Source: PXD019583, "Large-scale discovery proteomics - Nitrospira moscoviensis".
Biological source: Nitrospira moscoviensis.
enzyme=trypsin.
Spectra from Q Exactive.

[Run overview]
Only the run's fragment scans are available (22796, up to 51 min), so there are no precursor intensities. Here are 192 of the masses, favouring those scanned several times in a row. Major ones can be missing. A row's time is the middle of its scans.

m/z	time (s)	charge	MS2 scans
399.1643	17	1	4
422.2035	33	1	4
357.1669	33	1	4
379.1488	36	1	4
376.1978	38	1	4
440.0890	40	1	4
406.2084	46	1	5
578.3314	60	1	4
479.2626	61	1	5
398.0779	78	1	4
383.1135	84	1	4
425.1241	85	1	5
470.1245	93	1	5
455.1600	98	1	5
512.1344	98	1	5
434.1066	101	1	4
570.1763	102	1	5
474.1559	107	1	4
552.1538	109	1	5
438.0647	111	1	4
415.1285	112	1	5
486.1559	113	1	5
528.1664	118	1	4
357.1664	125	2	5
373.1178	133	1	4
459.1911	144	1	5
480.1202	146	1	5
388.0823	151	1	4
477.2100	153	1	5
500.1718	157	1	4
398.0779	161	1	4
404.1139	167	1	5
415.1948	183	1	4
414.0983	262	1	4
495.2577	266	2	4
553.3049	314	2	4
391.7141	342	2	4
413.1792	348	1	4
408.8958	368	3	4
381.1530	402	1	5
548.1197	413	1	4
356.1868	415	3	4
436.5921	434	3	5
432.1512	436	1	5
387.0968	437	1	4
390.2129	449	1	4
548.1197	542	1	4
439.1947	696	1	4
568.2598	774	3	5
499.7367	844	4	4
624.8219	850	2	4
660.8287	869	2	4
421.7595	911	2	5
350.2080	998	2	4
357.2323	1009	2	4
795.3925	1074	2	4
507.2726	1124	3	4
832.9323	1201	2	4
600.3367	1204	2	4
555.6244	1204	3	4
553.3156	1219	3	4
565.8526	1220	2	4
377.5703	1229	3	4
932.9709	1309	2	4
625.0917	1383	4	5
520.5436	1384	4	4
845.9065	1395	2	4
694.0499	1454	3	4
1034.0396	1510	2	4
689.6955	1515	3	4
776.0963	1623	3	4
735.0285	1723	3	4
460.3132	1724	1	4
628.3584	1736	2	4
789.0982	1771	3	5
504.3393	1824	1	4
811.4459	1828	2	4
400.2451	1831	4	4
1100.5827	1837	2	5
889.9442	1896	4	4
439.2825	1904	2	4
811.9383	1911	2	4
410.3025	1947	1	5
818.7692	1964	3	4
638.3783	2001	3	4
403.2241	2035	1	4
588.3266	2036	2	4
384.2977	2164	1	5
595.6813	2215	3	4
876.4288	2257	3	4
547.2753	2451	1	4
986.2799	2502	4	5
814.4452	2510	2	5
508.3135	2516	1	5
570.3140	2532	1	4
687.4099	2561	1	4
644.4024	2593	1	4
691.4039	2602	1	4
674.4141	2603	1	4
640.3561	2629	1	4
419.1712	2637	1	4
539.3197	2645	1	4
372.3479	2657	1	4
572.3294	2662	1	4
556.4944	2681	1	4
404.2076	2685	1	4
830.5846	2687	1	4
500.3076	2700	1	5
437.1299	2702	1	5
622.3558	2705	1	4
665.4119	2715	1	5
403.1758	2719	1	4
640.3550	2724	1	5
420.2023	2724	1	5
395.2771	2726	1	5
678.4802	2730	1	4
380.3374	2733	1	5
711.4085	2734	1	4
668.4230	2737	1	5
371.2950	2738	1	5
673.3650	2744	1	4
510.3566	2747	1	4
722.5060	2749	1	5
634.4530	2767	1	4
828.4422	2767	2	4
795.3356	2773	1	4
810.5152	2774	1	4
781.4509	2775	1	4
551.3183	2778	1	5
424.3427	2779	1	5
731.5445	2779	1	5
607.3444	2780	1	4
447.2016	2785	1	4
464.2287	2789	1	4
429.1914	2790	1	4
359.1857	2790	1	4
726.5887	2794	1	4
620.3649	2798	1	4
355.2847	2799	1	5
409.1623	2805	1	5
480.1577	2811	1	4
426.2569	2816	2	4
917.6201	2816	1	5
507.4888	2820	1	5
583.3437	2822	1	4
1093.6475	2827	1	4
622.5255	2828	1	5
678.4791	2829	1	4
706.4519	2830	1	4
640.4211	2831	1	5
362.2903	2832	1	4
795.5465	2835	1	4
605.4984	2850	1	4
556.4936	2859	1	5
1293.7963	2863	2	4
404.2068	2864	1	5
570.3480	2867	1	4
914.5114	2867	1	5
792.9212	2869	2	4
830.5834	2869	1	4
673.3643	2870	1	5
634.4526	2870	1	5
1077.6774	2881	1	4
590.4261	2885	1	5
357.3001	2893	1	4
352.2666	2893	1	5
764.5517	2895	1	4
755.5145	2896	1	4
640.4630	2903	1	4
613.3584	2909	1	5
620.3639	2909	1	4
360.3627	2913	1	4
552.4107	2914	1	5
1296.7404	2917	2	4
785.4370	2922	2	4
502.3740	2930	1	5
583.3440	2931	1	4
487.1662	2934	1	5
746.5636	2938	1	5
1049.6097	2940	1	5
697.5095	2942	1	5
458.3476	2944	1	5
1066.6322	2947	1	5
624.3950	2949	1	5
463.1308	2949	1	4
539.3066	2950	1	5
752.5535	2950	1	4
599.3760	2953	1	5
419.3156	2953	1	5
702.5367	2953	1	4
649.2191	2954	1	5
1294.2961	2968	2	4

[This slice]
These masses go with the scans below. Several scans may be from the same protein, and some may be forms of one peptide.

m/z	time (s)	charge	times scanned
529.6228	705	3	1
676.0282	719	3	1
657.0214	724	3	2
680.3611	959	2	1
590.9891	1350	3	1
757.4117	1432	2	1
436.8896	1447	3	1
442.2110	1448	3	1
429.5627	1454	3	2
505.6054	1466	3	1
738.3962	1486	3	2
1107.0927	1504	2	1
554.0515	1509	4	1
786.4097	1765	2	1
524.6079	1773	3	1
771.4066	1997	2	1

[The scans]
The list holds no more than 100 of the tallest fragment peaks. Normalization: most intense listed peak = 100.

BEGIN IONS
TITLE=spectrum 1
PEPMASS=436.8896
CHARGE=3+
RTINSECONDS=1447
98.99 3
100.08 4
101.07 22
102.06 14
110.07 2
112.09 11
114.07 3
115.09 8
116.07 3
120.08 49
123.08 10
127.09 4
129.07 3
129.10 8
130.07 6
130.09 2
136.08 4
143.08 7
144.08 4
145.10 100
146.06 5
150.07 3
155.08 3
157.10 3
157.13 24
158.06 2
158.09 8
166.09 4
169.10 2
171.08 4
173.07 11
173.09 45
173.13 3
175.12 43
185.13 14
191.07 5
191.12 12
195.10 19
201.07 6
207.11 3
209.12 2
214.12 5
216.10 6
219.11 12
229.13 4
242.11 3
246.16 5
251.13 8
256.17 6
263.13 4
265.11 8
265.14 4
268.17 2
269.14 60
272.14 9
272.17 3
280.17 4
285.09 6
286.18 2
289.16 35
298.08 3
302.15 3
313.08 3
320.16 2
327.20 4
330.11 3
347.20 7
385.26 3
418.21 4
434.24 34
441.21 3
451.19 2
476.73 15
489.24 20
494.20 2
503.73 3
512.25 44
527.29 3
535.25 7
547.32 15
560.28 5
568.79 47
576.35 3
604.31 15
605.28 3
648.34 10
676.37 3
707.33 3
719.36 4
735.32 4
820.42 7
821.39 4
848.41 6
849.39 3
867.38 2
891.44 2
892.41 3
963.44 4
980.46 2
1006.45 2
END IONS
Peak assignments:
  175.12 y1 +R
  289.16 y2 +N
  418.21 y3 +E
  489.24 y4 +A
  441.21 y8²⁺
  476.73 y9²⁺ +A
  512.25 y10²⁺ +A
  568.79 y11²⁺ +I
  604.31 y12²⁺ +A
  173.09 b2 +TA
  286.18 b3 +I
  820.42 b9
  158.09 y1-NH3
  272.14 y2-NH3
  503.73 y10-NH3²⁺
  560.28 y11-NH3²⁺
  155.08 b2-H2O
  268.17 b3-H2O
  145.10 a2
  115.09 internal AA-CO
  143.08 internal AA
  157.13 internal AI-CO
  185.13 internal AI
  214.12 internal AAA
  256.17 internal AIA
  327.20 internal AIAA
  102.06 immonium E
  112.09 immonium R-NH3
Assignment: TAIAAALADAENR plus a sodium ion in place of a proton (+21.982 Da), site not determined
Match confidence: 90%
From: OmpA-like domain-containing protein (NITMOv2_2507, A0A0K2GD97)

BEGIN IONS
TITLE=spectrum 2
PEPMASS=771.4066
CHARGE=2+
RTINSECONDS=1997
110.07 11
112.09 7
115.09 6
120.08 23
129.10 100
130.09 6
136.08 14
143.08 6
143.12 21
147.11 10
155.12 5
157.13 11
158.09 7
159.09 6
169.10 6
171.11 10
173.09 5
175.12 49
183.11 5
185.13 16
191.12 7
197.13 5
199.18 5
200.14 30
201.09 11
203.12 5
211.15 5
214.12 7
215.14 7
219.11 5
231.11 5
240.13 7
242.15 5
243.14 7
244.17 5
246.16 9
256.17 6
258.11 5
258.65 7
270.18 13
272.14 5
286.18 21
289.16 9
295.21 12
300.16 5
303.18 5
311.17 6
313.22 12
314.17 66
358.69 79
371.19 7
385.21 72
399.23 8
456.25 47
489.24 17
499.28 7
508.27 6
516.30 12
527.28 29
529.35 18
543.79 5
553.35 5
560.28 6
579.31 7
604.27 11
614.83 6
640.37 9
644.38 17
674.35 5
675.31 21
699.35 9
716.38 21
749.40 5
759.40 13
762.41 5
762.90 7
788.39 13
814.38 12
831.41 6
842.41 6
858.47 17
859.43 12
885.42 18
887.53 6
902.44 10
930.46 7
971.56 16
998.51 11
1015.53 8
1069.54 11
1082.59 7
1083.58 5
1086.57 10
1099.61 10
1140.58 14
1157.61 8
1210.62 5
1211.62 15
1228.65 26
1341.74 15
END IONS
Peak assignments:
  175.12 y1 +R
  246.16 y2 +A
  516.30 y4 +NR
  716.38 y6 +AE
  831.41 y7 +D
  902.44 y8 +A
  1015.53 y9 +L
  508.27 y9²⁺
  1086.57 y10 +A
  543.79 y10²⁺
  1157.61 y11 +A
  579.31 y11²⁺
  1228.65 y12 +A
  614.83 y12²⁺
  1341.74 y13 +I
  201.09 b2 +(+27.99)-TA
  314.17 b3 +I
  385.21 b4 +A
  456.25 b5 +A
  527.28 b6 +A
  640.37 b7 +L
  158.09 y1-NH3
  499.28 y4-NH3
  699.35 y6-NH3
  814.38 y7-NH3
  885.42 y8-NH3
  998.51 y9-NH3
  1069.54 y10-NH3
  1140.58 y11-NH3
  1210.62 y12-H2O
  1211.62 y12-NH3
  173.09 a2
  286.18 a3
  762.41 precursor-H2O²⁺
  762.90 precursor-NH3²⁺
  115.09 internal AA-CO
  143.08 internal AA
  157.13 internal AI-CO
  185.13 internal AI
  214.12 internal AAA
  256.17 internal AIA
  258.11 internal ADA
  300.16 internal LAD
  112.09 immonium R-NH3
Assignment: (+27.99)-TAIAAALADAENRAR
Match confidence: 90%
From: OmpA-like domain-containing protein (NITMOv2_2507, A0A0K2GD97)

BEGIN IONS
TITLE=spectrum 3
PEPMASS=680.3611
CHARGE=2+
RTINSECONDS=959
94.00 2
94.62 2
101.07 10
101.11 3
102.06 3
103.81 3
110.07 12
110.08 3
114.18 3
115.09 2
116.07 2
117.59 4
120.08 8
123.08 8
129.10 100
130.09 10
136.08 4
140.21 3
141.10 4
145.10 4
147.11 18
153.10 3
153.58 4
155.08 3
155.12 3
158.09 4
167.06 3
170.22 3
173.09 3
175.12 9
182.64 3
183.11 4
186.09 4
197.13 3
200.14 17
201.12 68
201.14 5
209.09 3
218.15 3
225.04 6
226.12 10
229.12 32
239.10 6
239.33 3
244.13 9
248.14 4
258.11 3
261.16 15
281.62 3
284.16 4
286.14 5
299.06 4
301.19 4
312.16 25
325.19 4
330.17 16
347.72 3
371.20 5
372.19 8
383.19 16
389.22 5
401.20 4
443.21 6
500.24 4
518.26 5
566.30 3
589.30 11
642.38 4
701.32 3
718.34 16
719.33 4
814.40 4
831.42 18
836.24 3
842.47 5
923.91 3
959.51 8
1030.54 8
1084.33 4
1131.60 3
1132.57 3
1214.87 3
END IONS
Peak assignments:
  147.11 y1 +K
  261.16 y2 +N
  389.22 y3 +Q
  518.26 y4 +E
  589.30 y5 +A
  718.34 y6 +E
  831.42 y7 +L
  959.51 y8 +K
  1131.60 y10 +TA
  566.30 y10²⁺
  229.12 b2 +DL
  330.17 b3 +T
  401.20 b4 +A
  642.38 b6 +KL
  842.47 b8 +EA
  129.10 y1-H2O
  130.09 y1-NH3
  244.13 y2-NH3
  371.20 y3-H2O
  372.19 y3-NH3
  500.24 y4-H2O
  814.40 y7-NH3
  312.16 b3-H2O
  383.19 b4-H2O
  201.12 a2
  145.10 internal TA-CO
  155.08 internal TA-H2O
  173.09 internal TA
  200.14 internal AK
  258.11 internal EQ
  301.19 internal TAK
  443.21 internal LEAE
  101.07 immonium Q
  101.11 immonium K
  102.06 immonium E
  201.14 internal AK isotope
Assignment: DLTAKLEAEQNK
Match confidence: 99%
From: OmpA-like domain-containing protein (NITMOv2_2507, A0A0K2GD97)

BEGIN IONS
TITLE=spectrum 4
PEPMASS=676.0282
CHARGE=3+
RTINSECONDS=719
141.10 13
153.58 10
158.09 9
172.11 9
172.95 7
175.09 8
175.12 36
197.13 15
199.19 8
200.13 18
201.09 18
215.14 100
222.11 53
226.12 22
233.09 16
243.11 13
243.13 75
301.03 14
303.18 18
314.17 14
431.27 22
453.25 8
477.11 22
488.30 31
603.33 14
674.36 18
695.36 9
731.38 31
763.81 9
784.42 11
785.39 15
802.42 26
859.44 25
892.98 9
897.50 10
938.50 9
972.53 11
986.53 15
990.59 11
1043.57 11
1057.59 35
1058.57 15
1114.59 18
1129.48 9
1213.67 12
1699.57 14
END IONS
Peak assignments:
  175.12 y1 +R
  303.18 y2 +Q
  488.30 y3 +K(+57.02)
  603.33 y4 +D
  731.38 y5 +Q
  859.44 y6 +Q
  972.53 y7 +L
  1043.57 y8 +A
  1114.59 y9 +A
  1213.67 y10 +V
  243.13 b2 +LE
  314.17 b3 +A
  158.09 y1-NH3
  215.14 a2
  201.09 internal EA
  243.11 internal QN
Assignment: LEAEQNKVAALQQDK(+57.02)QR
Match confidence: 60%
Not ruled out: LEAEQNKVAALQQD(+57.02)KQR (15%)
The fragments leave the site open.
From: OmpA-like domain-containing protein (NITMOv2_2507, A0A0K2GD97), if the peptide is right

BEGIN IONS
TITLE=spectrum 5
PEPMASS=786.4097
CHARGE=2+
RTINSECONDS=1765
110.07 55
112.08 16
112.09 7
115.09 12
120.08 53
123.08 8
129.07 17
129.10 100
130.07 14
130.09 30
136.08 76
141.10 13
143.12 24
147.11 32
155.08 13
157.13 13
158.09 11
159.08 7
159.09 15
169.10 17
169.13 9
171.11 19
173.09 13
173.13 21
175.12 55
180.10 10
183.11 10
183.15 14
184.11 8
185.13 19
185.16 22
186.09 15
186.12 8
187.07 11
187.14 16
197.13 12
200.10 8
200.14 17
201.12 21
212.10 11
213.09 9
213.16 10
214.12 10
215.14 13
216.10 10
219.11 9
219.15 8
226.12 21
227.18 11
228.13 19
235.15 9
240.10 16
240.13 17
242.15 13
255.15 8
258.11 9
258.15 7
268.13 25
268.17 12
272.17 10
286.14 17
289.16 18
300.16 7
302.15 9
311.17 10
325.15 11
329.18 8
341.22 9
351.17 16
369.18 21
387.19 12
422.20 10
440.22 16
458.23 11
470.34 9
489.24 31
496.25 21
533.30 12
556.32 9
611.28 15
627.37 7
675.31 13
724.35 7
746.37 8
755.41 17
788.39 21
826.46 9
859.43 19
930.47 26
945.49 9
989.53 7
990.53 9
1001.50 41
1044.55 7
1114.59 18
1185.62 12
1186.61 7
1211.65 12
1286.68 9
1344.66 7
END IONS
Against scan 1, this peptide measures about 263.16 Da heavier. Shared peaks include scan 1's y1, y2 and y4.
Peak assignments:
  175.12 y1 +R
  289.16 y2 +N
  489.24 y4 +AE
  675.31 y6 +AD
  788.39 y7 +L
  859.43 y8 +A
  930.47 y9 +A
  1001.50 y10 +A
  1114.59 y11 +I
  1185.62 y12 +A
  1286.68 y13 +T
  286.14 b2 +(+27.99)-EK
  387.19 b3 +T
  458.23 b4 +A
  158.09 y1-NH3
  268.13 b2-H2O
  369.18 b3-H2O
  440.22 b4-H2O
  258.15 a2
  214.12 internal AAA
  258.11 internal ADA
  300.16 internal LAD
  112.09 immonium R-NH3
Assignment: (+27.99)-EKTAIAAALADAENR
Match confidence: 60%
Not ruled out: EK(+27.99)TAIAAALADAENR (30%)
The fragments leave the site open.
From: OmpA-like domain-containing protein (NITMOv2_2507, A0A0K2GD97)

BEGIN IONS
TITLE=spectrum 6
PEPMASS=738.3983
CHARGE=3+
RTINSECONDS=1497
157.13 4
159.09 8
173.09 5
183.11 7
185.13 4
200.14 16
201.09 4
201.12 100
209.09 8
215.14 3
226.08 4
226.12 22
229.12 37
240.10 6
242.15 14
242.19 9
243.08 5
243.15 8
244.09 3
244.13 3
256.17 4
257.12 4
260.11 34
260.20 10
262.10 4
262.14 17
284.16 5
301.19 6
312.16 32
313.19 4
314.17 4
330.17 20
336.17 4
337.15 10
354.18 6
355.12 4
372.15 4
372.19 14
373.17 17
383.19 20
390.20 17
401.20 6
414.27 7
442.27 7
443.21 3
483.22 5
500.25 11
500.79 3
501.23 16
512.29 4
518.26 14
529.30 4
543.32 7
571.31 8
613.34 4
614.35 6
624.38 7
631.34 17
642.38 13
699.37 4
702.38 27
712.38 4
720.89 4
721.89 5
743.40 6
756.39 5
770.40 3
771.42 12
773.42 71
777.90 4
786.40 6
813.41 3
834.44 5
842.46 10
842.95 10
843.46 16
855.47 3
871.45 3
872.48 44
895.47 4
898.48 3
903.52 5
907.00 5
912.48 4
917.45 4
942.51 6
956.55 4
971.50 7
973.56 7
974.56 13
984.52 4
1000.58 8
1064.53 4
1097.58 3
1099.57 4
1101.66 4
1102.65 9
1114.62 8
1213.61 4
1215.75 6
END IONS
Against scan 3, the neutral mass is about 853.47 Da heavier. Shared peaks include that scan's b2, b3, b4, b6 and b8. Shifted by that mass: scan 3's y1 to 1000.58 (y9 here), y2 to 1114.62 (y10 here).
Peak assignments:
  262.14 y2 +DK
  390.20 y3 +Q
  518.26 y4 +Q
  631.34 y5 +L
  702.38 y6 +A
  773.42 y7 +A
  872.48 y8 +V
  1000.58 y9 +K
  500.79 y9²⁺
  1114.62 y10 +N
  721.89 y13²⁺ +AEQ
  786.40 y14²⁺ +E
  842.95 y15²⁺ +L
  907.00 y16²⁺ +K
  942.51 y17²⁺ +A
  229.12 b2 +DL
  330.17 b3 +T
  401.20 b4 +A
  529.30 b5 +K
  642.38 b6 +L
  771.42 b7 +E
  842.46 b8 +A
  971.50 b9 +E
  1099.57 b10 +Q
  1213.61 b11 +N
  720.89 b13²⁺ +KV
  244.13 y2-H2O
  372.19 y3-H2O
  373.17 y3-NH3
  500.25 y4-H2O
  501.23 y4-NH3
  613.34 y5-H2O
  855.47 y8-NH3
  777.90 y14-NH3²⁺
  834.44 y15-NH3²⁺
  898.48 y16-NH3²⁺
  984.52 y18-NH3²⁺
  312.16 b3-H2O
  383.19 b4-H2O
  624.38 b6-H2O
  712.38 b13-NH3²⁺
  201.12 a2
  157.13 internal AL-CO
  173.09 internal TA
  185.13 internal AL
  200.14 internal AK
  201.09 internal EA
  215.14 internal LT
  242.15 internal LQ
  242.19 internal KL
  243.15 internal NK
  244.09 internal QD
  256.17 internal AAL
  257.12 internal QQ
  301.19 internal TAK
  313.19 internal ALQ
  314.17 internal LEA
  372.15 internal EQN
  414.27 internal LTAK
  442.27 internal AKLE
  443.21 internal LEAE
  843.46 y15²⁺ isotope
Assignment: DLTAKLEAEQNKVAALQQDK
Match confidence: 99%
From: OmpA-like domain-containing protein (NITMOv2_2507, A0A0K2GD97)

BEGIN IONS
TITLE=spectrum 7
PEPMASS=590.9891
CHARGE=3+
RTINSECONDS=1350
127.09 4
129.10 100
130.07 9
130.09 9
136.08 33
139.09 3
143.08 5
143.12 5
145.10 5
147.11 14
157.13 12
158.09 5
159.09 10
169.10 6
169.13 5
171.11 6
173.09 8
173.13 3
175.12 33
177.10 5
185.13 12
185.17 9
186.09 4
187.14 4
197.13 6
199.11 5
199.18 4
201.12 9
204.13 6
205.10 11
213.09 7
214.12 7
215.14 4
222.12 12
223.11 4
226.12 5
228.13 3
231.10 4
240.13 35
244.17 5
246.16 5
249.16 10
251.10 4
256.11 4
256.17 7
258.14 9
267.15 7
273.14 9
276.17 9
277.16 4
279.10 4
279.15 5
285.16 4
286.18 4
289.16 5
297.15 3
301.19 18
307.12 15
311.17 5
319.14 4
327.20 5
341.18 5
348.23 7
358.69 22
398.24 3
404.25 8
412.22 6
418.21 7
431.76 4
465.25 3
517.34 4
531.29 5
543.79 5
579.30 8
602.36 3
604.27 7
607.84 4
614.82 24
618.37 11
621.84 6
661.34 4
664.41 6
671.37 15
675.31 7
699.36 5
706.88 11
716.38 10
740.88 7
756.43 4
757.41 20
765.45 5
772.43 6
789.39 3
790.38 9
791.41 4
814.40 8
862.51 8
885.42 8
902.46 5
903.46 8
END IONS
Against scan 2, the neutral mass is about 229.15 Da heavier. The peaks in common include that scan's y1, y2, y6, y10²⁺, y11²⁺ and y12²⁺. Shifted by that mass: that scan's b6 to 756.43 (b8 here).
Peak assignments:
  175.12 y1 +R
  246.16 y2 +A
  716.38 y6
  358.69 y6²⁺
  543.79 y10²⁺
  579.30 y11²⁺ +A
  614.82 y12²⁺ +A
  671.37 y13²⁺ +I
  706.88 y14²⁺ +A
  757.41 y15²⁺ +T
  258.14 b2 +EK
  756.43 b8
  158.09 y1-NH3
  885.42 y8-NH3
  240.13 b2-H2O
  341.18 b3-H2O
  412.22 b4-H2O
  214.12 internal AAA
  256.17 internal AIA
  286.18 internal TAI
  301.19 internal KTA
  327.20 internal AIAA
Assignment: EKTAIAAALADAENRAR
Match confidence: 99%
From: OmpA-like domain-containing protein (NITMOv2_2507, A0A0K2GD97)

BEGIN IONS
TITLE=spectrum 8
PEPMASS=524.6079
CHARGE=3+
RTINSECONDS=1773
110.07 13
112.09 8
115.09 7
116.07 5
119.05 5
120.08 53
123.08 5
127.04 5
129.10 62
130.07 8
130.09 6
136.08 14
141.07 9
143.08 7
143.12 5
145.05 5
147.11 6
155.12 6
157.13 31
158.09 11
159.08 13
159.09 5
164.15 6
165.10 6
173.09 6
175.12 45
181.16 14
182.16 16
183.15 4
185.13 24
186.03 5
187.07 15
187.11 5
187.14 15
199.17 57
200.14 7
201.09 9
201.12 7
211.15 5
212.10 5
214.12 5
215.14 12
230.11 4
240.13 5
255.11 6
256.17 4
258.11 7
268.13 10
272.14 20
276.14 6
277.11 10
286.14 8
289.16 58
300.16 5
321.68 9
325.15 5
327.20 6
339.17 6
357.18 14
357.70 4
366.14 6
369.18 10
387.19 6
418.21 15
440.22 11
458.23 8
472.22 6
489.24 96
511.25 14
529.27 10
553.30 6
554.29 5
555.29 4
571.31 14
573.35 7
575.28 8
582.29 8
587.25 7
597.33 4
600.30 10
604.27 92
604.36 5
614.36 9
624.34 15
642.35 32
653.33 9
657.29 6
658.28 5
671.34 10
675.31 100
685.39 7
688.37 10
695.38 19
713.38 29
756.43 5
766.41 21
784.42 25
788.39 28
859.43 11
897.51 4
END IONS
Against scan 1, the neutral mass is about 263.15 Da heavier. Shared peaks include that scan's y1, y2, y3 and y4.
Peak assignments:
  175.12 y1 +R
  289.16 y2 +N
  418.21 y3 +E
  489.24 y4 +A
  604.27 y5 +D
  675.31 y6 +A
  788.39 y7 +L
  859.43 y8 +A
  286.14 b2 +(+27.99)-EK
  387.19 b3 +T
  458.23 b4 +A
  571.31 b5 +I
  642.35 b6 +A
  321.68 b6²⁺
  713.38 b7 +A
  784.42 b8 +A
  897.51 b9 +L
  158.09 y1-NH3
  272.14 y2-NH3
  472.22 y4-NH3
  587.25 y5-NH3
  657.29 y6-H2O
  658.28 y6-NH3
  268.13 b2-H2O
  369.18 b3-H2O
  440.22 b4-H2O
  553.30 b5-H2O
  624.34 b6-H2O
  695.38 b7-H2O
  766.41 b8-H2O
  614.36 a6
  685.39 a7
  756.43 a8
  115.09 internal AA-CO
  143.08 internal AA
  157.13 internal AI-CO
  159.08 internal AD-CO
  173.09 internal TA
  185.13 internal AI
  187.07 internal AD
  201.09 internal AE
  214.12 internal AAA
  256.17 internal AIA
  258.11 internal ADA
  300.16 internal LAD
  327.20 internal AIAA
  112.09 immonium R-NH3
Assignment: (+27.99)-EKTAIAAALADAENR
Match confidence: 80%
From: OmpA-like domain-containing protein (NITMOv2_2507, A0A0K2GD97), if the peptide is right

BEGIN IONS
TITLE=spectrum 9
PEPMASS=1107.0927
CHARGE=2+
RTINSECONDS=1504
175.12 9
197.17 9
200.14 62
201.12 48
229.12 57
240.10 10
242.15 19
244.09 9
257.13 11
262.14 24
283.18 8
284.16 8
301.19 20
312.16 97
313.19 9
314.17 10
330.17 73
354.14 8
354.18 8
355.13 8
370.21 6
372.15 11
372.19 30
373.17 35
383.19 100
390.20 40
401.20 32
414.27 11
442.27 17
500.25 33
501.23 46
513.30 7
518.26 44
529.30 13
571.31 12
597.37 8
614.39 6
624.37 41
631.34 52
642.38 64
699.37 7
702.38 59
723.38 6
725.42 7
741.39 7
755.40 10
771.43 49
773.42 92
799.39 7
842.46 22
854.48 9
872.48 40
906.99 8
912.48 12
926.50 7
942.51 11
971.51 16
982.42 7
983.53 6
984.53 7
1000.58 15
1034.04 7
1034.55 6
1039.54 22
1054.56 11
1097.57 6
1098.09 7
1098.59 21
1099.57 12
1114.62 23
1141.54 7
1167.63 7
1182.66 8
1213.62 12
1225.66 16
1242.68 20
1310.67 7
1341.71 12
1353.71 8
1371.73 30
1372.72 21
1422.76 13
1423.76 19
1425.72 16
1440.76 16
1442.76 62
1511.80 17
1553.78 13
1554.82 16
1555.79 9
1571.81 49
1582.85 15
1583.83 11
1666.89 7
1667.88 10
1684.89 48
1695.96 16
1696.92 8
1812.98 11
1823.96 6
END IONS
The same neutral mass as scan 6, in a different charge state and at about the same time. Recurring here: that scan's y5, y6, y7, y8, y9, y10, y16²⁺ and y17²⁺.
Peak assignments:
  262.14 y2 +DK
  390.20 y3 +Q
  518.26 y4 +Q
  631.34 y5 +L
  702.38 y6 +A
  773.42 y7 +A
  872.48 y8 +V
  1000.58 y9 +K
  1114.62 y10 +N
  1242.68 y11 +Q
  1371.73 y12 +E
  1442.76 y13 +A
  1571.81 y14 +E
  1684.89 y15 +L
  1812.98 y16 +K
  906.99 y16²⁺
  942.51 y17²⁺ +A
  229.12 b2 +DL
  330.17 b3 +T
  401.20 b4 +A
  529.30 b5 +K
  642.38 b6 +L
  771.43 b7 +E
  842.46 b8 +A
  971.51 b9 +E
  1099.57 b10 +Q
  1213.62 b11 +N
  1341.71 b12 +K
  1440.76 b13 +V
  1511.80 b14 +A
  1582.85 b15 +A
  1034.04 b19²⁺
  372.19 y3-H2O
  373.17 y3-NH3
  500.25 y4-H2O
  501.23 y4-NH3
  755.40 y7-H2O
  854.48 y8-H2O
  1225.66 y11-NH3
  1353.71 y12-H2O
  1553.78 y14-H2O
  1666.89 y15-H2O
  1667.88 y15-NH3
  984.53 y18-NH3²⁺
  312.16 b3-H2O
  383.19 b4-H2O
  624.37 b6-H2O
  1422.76 b13-H2O
  201.12 a2
  614.39 a6
  1098.09 precursor-H2O²⁺
  1098.59 precursor-NH3²⁺
  200.14 internal AK
  242.15 internal LQ
  244.09 internal QD
  257.13 internal QQ
  283.18 internal TAK-H2O
  301.19 internal TAK
  313.19 internal ALQ
  314.17 internal LEA
  354.14 internal EQN-H2O
  370.21 internal LQQ
  372.15 internal EQN
  414.27 internal LTAK
  1423.76 b13-H2O isotope
Assignment: DLTAKLEAEQNKVAALQQDK
Match confidence: 99%
From: OmpA-like domain-containing protein (NITMOv2_2507, A0A0K2GD97)

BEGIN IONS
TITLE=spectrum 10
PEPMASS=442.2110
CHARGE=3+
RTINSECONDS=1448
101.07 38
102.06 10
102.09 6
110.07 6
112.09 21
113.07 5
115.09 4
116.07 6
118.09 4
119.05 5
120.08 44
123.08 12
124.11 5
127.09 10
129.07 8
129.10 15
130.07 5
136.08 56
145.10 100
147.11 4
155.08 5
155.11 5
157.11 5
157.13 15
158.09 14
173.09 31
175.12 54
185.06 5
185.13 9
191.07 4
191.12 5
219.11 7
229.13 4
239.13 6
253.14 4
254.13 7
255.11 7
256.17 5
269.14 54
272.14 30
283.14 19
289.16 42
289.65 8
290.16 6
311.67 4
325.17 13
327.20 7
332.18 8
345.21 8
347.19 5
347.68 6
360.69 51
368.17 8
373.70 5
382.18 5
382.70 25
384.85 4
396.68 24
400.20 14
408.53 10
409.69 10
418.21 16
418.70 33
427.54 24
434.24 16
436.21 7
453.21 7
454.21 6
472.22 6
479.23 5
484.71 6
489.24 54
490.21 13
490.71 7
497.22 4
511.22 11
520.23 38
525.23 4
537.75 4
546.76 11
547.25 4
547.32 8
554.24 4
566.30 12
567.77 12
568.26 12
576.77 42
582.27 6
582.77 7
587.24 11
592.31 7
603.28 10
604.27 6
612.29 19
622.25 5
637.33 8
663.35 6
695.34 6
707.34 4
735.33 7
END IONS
Relative to scan 1, this peptide measures about 15.96 Da heavier. Recurring here: that scan's b2, y1, y2, y3 and y4. Moved by the same mass, divided by the ion's charge: scan 1's y9²⁺ to 484.71, y10²⁺ to 520.23, y11²⁺ to 576.77, y12²⁺ to 612.29.
Peak assignments:
  175.12 y1 +R
  289.16 y2 +N
  418.21 y3 +E
  489.24 y4 +A
  484.71 y9²⁺
  520.23 y10²⁺ +A
  576.77 y11²⁺ +I
  384.85 y11³⁺
  612.29 y12²⁺ +A
  408.53 y12³⁺
  173.09 b2 +TA
  157.11 y1-H2O
  158.09 y1-NH3
  272.14 y2-NH3
  400.20 y3-H2O
  472.22 y4-NH3
  511.22 y10-H2O²⁺
  567.77 y11-H2O²⁺
  568.26 y11-NH3²⁺
  603.28 y12-H2O²⁺
  155.08 b2-H2O
  145.10 a2
  436.21 precursor-H2O³⁺
  256.17 internal AIA
  327.20 internal AIAA
  102.06 immonium E
  112.09 immonium R-NH3
Assignment: TAIAAALADAENR with a calcium ion in place of two protons (+37.947 Da); the site is not settled
Match confidence: 90%
From: OmpA-like domain-containing protein (NITMOv2_2507, A0A0K2GD97)

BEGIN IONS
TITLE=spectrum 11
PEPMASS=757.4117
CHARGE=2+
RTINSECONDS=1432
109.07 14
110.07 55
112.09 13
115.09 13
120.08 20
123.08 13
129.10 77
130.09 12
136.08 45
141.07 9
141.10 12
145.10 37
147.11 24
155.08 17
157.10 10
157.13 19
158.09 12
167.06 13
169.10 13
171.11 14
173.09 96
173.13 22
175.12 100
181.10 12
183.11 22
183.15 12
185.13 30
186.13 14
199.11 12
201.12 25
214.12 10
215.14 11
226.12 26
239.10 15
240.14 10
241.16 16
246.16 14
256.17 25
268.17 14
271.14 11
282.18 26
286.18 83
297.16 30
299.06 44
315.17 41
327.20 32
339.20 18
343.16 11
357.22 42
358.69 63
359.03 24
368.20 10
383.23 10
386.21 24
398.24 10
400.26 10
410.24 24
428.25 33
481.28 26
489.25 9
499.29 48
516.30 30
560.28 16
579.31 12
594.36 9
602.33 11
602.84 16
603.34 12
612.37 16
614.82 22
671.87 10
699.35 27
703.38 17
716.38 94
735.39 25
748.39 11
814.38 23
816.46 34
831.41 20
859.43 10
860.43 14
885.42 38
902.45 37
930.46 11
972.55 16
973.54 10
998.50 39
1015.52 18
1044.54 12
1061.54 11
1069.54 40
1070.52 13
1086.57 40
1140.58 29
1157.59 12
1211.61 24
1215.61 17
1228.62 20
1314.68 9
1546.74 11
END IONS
Against scan 2, this peptide measures about 27.99 Da lighter. The peaks in common include scan 2's y4, y6, y7, y8, y9, y10, y11²⁺ and y12²⁺. Moved by the same mass: scan 2's b2 to 173.09, b3 to 286.18, b4 to 357.22, b5 to 428.25, b6 to 499.29.
Peak assignments:
  175.12 y1 +R
  246.16 y2 +A
  516.30 y4 +NR
  716.38 y6 +AE
  831.41 y7 +D
  902.45 y8 +A
  1015.52 y9 +L
  1086.57 y10 +A
  579.31 y11²⁺ +A
  614.82 y12²⁺ +A
  173.09 b2 +TA
  286.18 b3 +I
  357.22 b4 +A
  428.25 b5 +A
  499.29 b6 +A
  612.37 b7 +L
  158.09 y1-NH3
  699.35 y6-NH3
  814.38 y7-NH3
  885.42 y8-NH3
  1069.54 y10-NH3
  1140.58 y11-NH3
  1211.61 y12-NH3
  155.08 b2-H2O
  268.17 b3-H2O
  339.20 b4-H2O
  410.24 b5-H2O
  481.28 b6-H2O
  594.36 b7-H2O
  145.10 a2
  400.26 a5
  157.13 internal AI-CO
  185.13 internal AI
  214.12 internal AAA
  256.17 internal AIA
  327.20 internal AIAA
  112.09 immonium R-NH3
Assignment: TAIAAALADAENRAR
Match confidence: 99%
From: OmpA-like domain-containing protein (NITMOv2_2507, A0A0K2GD97)

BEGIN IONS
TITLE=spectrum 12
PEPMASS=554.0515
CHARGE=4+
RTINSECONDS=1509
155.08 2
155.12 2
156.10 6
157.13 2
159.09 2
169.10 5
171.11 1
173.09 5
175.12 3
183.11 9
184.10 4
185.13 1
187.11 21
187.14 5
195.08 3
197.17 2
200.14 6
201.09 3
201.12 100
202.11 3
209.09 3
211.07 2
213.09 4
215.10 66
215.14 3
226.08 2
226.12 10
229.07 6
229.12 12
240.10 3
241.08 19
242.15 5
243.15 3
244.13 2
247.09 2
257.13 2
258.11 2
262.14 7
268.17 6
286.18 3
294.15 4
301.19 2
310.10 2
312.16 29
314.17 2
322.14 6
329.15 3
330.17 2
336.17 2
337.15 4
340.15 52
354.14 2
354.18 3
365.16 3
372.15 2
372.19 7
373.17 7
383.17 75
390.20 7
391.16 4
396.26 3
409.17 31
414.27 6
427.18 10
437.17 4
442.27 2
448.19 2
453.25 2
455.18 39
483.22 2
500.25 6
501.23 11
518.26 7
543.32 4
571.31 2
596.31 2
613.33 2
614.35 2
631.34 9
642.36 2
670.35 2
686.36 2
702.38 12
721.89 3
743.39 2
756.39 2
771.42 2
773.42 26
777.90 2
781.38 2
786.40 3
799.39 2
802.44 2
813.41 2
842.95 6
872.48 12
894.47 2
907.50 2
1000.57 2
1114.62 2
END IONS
The same neutral mass as scan 6, in a different charge state and at about the same time. Shared peaks include scan 6's y6, y7, y8, y9, y10, y13²⁺, y14²⁺ and y15²⁺.
Peak assignments:
  262.14 y2 +DK
  390.20 y3 +Q
  518.26 y4 +Q
  631.34 y5 +L
  702.38 y6 +A
  773.42 y7 +A
  872.48 y8 +V
  1000.57 y9 +K
  1114.62 y10 +N
  686.36 y12²⁺ +EQ
  721.89 y13²⁺ +A
  786.40 y14²⁺ +E
  842.95 y15²⁺ +L
  229.12 b2 +DL
  330.17 b3 +T
  244.13 y2-H2O
  372.19 y3-H2O
  373.17 y3-NH3
  500.25 y4-H2O
  501.23 y4-NH3
  613.33 y5-H2O
  756.39 y7-NH3
  777.90 y14-NH3²⁺
  312.16 b3-H2O
  201.12 a2
  242.15 internal VAA
  268.17 internal LTA-H2O
  286.18 internal LTA
  301.19 internal TAK
  314.17 internal LEA
  329.15 internal AEQ
  414.27 internal LTAK
Assignment: DLTAKLEAEQNKVAALQQDK
Match confidence: 99%
From: OmpA-like domain-containing protein (NITMOv2_2507, A0A0K2GD97)

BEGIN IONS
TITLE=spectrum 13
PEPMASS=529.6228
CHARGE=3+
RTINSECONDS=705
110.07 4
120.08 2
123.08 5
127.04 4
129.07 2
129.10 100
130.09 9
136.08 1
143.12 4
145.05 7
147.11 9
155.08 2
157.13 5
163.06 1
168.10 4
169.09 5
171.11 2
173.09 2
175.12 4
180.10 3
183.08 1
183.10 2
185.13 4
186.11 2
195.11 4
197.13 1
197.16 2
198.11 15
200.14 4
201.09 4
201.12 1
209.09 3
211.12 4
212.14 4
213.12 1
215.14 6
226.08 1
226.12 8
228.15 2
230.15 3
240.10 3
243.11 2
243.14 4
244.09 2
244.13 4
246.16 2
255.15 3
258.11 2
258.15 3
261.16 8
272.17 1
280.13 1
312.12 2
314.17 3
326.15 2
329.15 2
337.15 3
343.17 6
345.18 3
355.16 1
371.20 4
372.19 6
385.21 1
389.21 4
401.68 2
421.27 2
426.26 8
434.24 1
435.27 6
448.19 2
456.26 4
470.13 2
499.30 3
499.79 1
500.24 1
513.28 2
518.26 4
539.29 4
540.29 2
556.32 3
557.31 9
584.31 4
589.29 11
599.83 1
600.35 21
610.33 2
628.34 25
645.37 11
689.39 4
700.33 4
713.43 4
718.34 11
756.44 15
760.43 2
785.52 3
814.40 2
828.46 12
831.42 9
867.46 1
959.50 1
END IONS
Against scan 3, this peptide measures about 227.14 Da heavier. Recurring here: that scan's y1, y2, y3, y4, y5, y6 and y7. Shifted by that mass: scan 3's b2 to 456.26 (b4 here), b3 to 557.31 (b5 here), b4 to 628.34 (b6 here).
Peak assignments:
  147.11 y1 +K
  261.16 y2 +N
  389.21 y3 +Q
  195.11 y3²⁺
  518.26 y4 +E
  589.29 y5 +A
  718.34 y6 +E
  831.42 y7 +L
  228.15 b2 +AR
  343.17 b3 +D
  456.26 b4 +L
  557.31 b5 +T
  628.34 b6 +A
  756.44 b7 +K
  435.27 b8²⁺ +L
  499.79 b9²⁺ +E
  599.83 b11²⁺ +AE
  129.10 y1-H2O
  130.09 y1-NH3
  244.13 y2-NH3
  371.20 y3-H2O
  372.19 y3-NH3
  700.33 y6-H2O
  814.40 y7-NH3
  211.12 b2-NH3
  326.15 b3-NH3
  539.29 b5-H2O
  610.33 b6-H2O
  426.26 b8-H2O²⁺
  600.35 a6
  314.17 internal LEA
  329.15 internal AEQ
Assignment: ARDLTAKLEAEQNK
Match confidence: 99%
From: OmpA-like domain-containing protein (NITMOv2_2507, A0A0K2GD97)

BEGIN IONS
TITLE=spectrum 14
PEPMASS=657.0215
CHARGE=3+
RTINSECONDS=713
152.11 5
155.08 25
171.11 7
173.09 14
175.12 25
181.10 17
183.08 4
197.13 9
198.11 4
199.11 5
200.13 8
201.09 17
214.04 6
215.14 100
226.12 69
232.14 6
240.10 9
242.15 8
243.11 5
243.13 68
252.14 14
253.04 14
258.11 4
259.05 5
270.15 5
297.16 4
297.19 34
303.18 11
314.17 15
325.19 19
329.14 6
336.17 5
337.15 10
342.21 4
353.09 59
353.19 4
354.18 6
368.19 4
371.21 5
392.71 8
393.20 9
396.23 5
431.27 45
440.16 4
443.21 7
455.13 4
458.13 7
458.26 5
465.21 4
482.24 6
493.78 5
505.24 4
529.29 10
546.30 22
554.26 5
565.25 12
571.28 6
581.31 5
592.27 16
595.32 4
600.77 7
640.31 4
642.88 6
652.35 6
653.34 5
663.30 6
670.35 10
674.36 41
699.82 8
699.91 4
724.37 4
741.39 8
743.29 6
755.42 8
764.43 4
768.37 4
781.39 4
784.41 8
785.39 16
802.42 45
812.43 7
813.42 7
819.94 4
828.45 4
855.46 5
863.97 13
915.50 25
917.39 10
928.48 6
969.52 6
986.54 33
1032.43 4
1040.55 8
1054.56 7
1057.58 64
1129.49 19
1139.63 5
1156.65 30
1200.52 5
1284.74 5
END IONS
Peak assignments:
  175.12 y1 +R
  303.18 y2 +Q
  431.27 y3 +K
  546.30 y4 +D
  674.36 y5 +Q
  802.42 y6 +Q
  915.50 y7 +L
  458.26 y7²⁺
  986.54 y8 +A
  493.78 y8²⁺
  1057.58 y9 +A
  529.29 y9²⁺
  1156.65 y10 +V
  1284.74 y11 +K
  642.88 y11²⁺
  828.45 y14²⁺ +EQN
  863.97 y15²⁺ +A
  928.48 y16²⁺ +E
  243.13 b2 +LE
  314.17 b3 +A
  443.21 b4 +E
  571.28 b5 +Q
  813.42 b7 +NK
  1054.56 b10 +VAA
  784.41 y6-H2O
  785.39 y6-NH3
  392.71 y6-H2O²⁺
  393.20 y6-NH3²⁺
  969.52 y8-NH3
  1040.55 y9-NH3
  1139.63 y10-NH3
  755.42 y13-NH3²⁺
  855.46 y15-NH3²⁺
  215.14 a2
  171.11 internal VA
  173.09 internal EA-CO
  183.08 internal EA-H2O
  201.09 internal EA
  240.10 internal EQ-H2O
  242.15 internal LQ
  243.11 internal QN
  258.11 internal EQ
  342.21 internal NKV
  371.21 internal QNK
Assignment: LEAEQNKVAALQQDKQR
Match confidence: 99%
From: OmpA-like domain-containing protein (NITMOv2_2507, A0A0K2GD97)

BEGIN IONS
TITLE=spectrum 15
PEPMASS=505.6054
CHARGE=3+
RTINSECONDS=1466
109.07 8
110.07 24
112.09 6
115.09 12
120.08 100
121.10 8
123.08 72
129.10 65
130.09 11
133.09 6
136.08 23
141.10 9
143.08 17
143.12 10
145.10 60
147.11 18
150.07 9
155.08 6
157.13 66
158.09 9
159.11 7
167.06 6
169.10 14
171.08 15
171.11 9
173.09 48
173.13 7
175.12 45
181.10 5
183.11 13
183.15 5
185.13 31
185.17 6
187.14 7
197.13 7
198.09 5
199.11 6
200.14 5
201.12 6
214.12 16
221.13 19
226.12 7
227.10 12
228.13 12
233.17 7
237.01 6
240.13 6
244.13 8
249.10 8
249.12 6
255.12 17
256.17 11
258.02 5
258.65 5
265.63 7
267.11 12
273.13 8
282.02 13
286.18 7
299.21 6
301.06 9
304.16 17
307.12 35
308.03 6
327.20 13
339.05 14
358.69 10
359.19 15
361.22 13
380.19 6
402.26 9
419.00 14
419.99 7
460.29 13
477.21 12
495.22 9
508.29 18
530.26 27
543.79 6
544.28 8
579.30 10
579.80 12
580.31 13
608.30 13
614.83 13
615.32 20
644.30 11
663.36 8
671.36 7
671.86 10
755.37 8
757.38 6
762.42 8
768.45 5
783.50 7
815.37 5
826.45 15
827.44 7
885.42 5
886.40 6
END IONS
Relative to scan 11, this peptide measures about 0.99 Da heavier. The peaks in common include that scan's b2, b3 and y1. Moved by the same mass, divided by the ion's charge: that scan's y11²⁺ to 579.80, y12²⁺ to 615.32.
Peak assignments:
  175.12 y1 +R
  402.26 y3 +RA
  359.19 y6²⁺ +AEN(+0.98)
  544.28 y10²⁺
  579.80 y11²⁺ +A
  615.32 y12²⁺ +A
  671.86 y13²⁺ +I
  173.09 b2 +TA
  286.18 b3 +I
  158.09 y1-NH3
  815.37 y7-NH3
  885.42 y8-H2O
  886.40 y8-NH3
  663.36 y13-NH3²⁺
  155.08 b2-H2O
  145.10 a2
  112.09 immonium R-NH3
  580.31 y11²⁺ isotope
Assignment: TAIAAALADAEN(+0.98)RAR
Match confidence: 90%
From: OmpA-like domain-containing protein (NITMOv2_2507, A0A0K2GD97)

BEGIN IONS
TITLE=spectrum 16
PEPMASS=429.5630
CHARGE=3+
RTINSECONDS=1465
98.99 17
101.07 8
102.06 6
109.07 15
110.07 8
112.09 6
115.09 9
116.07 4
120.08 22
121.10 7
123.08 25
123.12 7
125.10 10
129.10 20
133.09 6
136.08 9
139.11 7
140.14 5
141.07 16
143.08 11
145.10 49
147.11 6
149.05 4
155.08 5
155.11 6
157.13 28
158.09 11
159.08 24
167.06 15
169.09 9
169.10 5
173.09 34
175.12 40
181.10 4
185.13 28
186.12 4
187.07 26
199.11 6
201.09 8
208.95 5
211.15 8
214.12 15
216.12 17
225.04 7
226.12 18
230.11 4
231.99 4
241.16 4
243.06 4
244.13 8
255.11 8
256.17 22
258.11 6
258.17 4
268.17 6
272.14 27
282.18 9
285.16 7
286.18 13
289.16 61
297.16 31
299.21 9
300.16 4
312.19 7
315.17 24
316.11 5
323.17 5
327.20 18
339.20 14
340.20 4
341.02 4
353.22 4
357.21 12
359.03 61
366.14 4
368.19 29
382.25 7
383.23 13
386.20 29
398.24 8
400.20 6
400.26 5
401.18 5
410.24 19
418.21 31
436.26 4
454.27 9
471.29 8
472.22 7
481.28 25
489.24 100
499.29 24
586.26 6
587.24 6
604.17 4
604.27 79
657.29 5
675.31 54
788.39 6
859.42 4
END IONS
Compared with scan 1, the neutral mass is about 21.98 Da lighter. Shared peaks include that scan's b2, b3, y1, y2, y3 and y4.
Peak assignments:
  175.12 y1 +R
  289.16 y2 +N
  418.21 y3 +E
  489.24 y4 +A
  604.27 y5 +D
  675.31 y6 +A
  788.39 y7 +L
  173.09 b2 +TA
  286.18 b3 +I
  357.21 b4 +A
  499.29 b6 +AA
  158.09 y1-NH3
  272.14 y2-NH3
  400.20 y3-H2O
  401.18 y3-NH3
  472.22 y4-NH3
  586.26 y5-H2O
  587.24 y5-NH3
  657.29 y6-H2O
  155.08 b2-H2O
  268.17 b3-H2O
  339.20 b4-H2O
  410.24 b5-H2O
  481.28 b6-H2O
  145.10 a2
  471.29 a6
  115.09 internal AA-CO
  143.08 internal AA
  157.13 internal AI-CO
  159.08 internal AD-CO
  185.13 internal AI
  187.07 internal AD
  201.09 internal AE
  214.12 internal AAA
  256.17 internal AIA
  258.11 internal ADA
  300.16 internal LAD
  316.11 internal DAE
  327.20 internal AIAA
  102.06 immonium E
  112.09 immonium R-NH3
Assignment: TAIAAALADAENR
Match confidence: 99%
From: OmpA-like domain-containing protein (NITMOv2_2507, A0A0K2GD97)

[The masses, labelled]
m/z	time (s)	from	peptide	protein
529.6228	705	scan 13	ARDLTAKLEAEQNK	OmpA-like domain-containing protein (A0A0K2GD97)
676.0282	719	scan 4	LEAEQNKVAALQQDK(+57.02)QR (uncertain)	OmpA-like domain-containing protein (A0A0K2GD97), if the peptide is right
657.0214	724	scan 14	LEAEQNKVAALQQDKQR	OmpA-like domain-containing protein (A0A0K2GD97)
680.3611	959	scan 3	DLTAKLEAEQNK	OmpA-like domain-containing protein (A0A0K2GD97)
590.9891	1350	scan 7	EKTAIAAALADAENRAR	OmpA-like domain-containing protein (A0A0K2GD97)
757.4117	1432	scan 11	TAIAAALADAENRAR	OmpA-like domain-containing protein (A0A0K2GD97)
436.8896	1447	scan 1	TAIAAALADAENR and a sodium ion in place of a proton (+21.982 Da), position not fixed by the fragments	OmpA-like domain-containing protein (A0A0K2GD97)
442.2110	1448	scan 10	TAIAAALADAENR and a calcium ion in place of two protons (+37.947 Da), position not fixed by the fragments	OmpA-like domain-containing protein (A0A0K2GD97)
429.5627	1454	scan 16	TAIAAALADAENR	OmpA-like domain-containing protein (A0A0K2GD97)
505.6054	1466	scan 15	TAIAAALADAEN(+0.98)RAR	OmpA-like domain-containing protein (A0A0K2GD97)
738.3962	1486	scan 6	DLTAKLEAEQNKVAALQQDK	OmpA-like domain-containing protein (A0A0K2GD97)
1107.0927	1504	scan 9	DLTAKLEAEQNKVAALQQDK	OmpA-like domain-containing protein (A0A0K2GD97)
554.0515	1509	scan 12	DLTAKLEAEQNKVAALQQDK	OmpA-like domain-containing protein (A0A0K2GD97)
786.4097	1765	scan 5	(+27.99)-EKTAIAAALADAENR (site uncertain)	OmpA-like domain-containing protein (A0A0K2GD97)
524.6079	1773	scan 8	(+27.99)-EKTAIAAALADAENR (uncertain)	OmpA-like domain-containing protein (A0A0K2GD97), if the peptide is right
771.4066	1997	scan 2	(+27.99)-TAIAAALADAENRAR	OmpA-like domain-containing protein (A0A0K2GD97)

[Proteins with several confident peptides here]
- Scans 1, 2, 3, 5, 6, 7, 9, 10, 11, 12, 13, 14, 15 and 16: 8 peptides of OmpA-like domain-containing protein (NITMOv2_2507, A0A0K2GD97). These scans cover residues 165-203 of its 513 residues. Scans 4 and 8 may belong here too.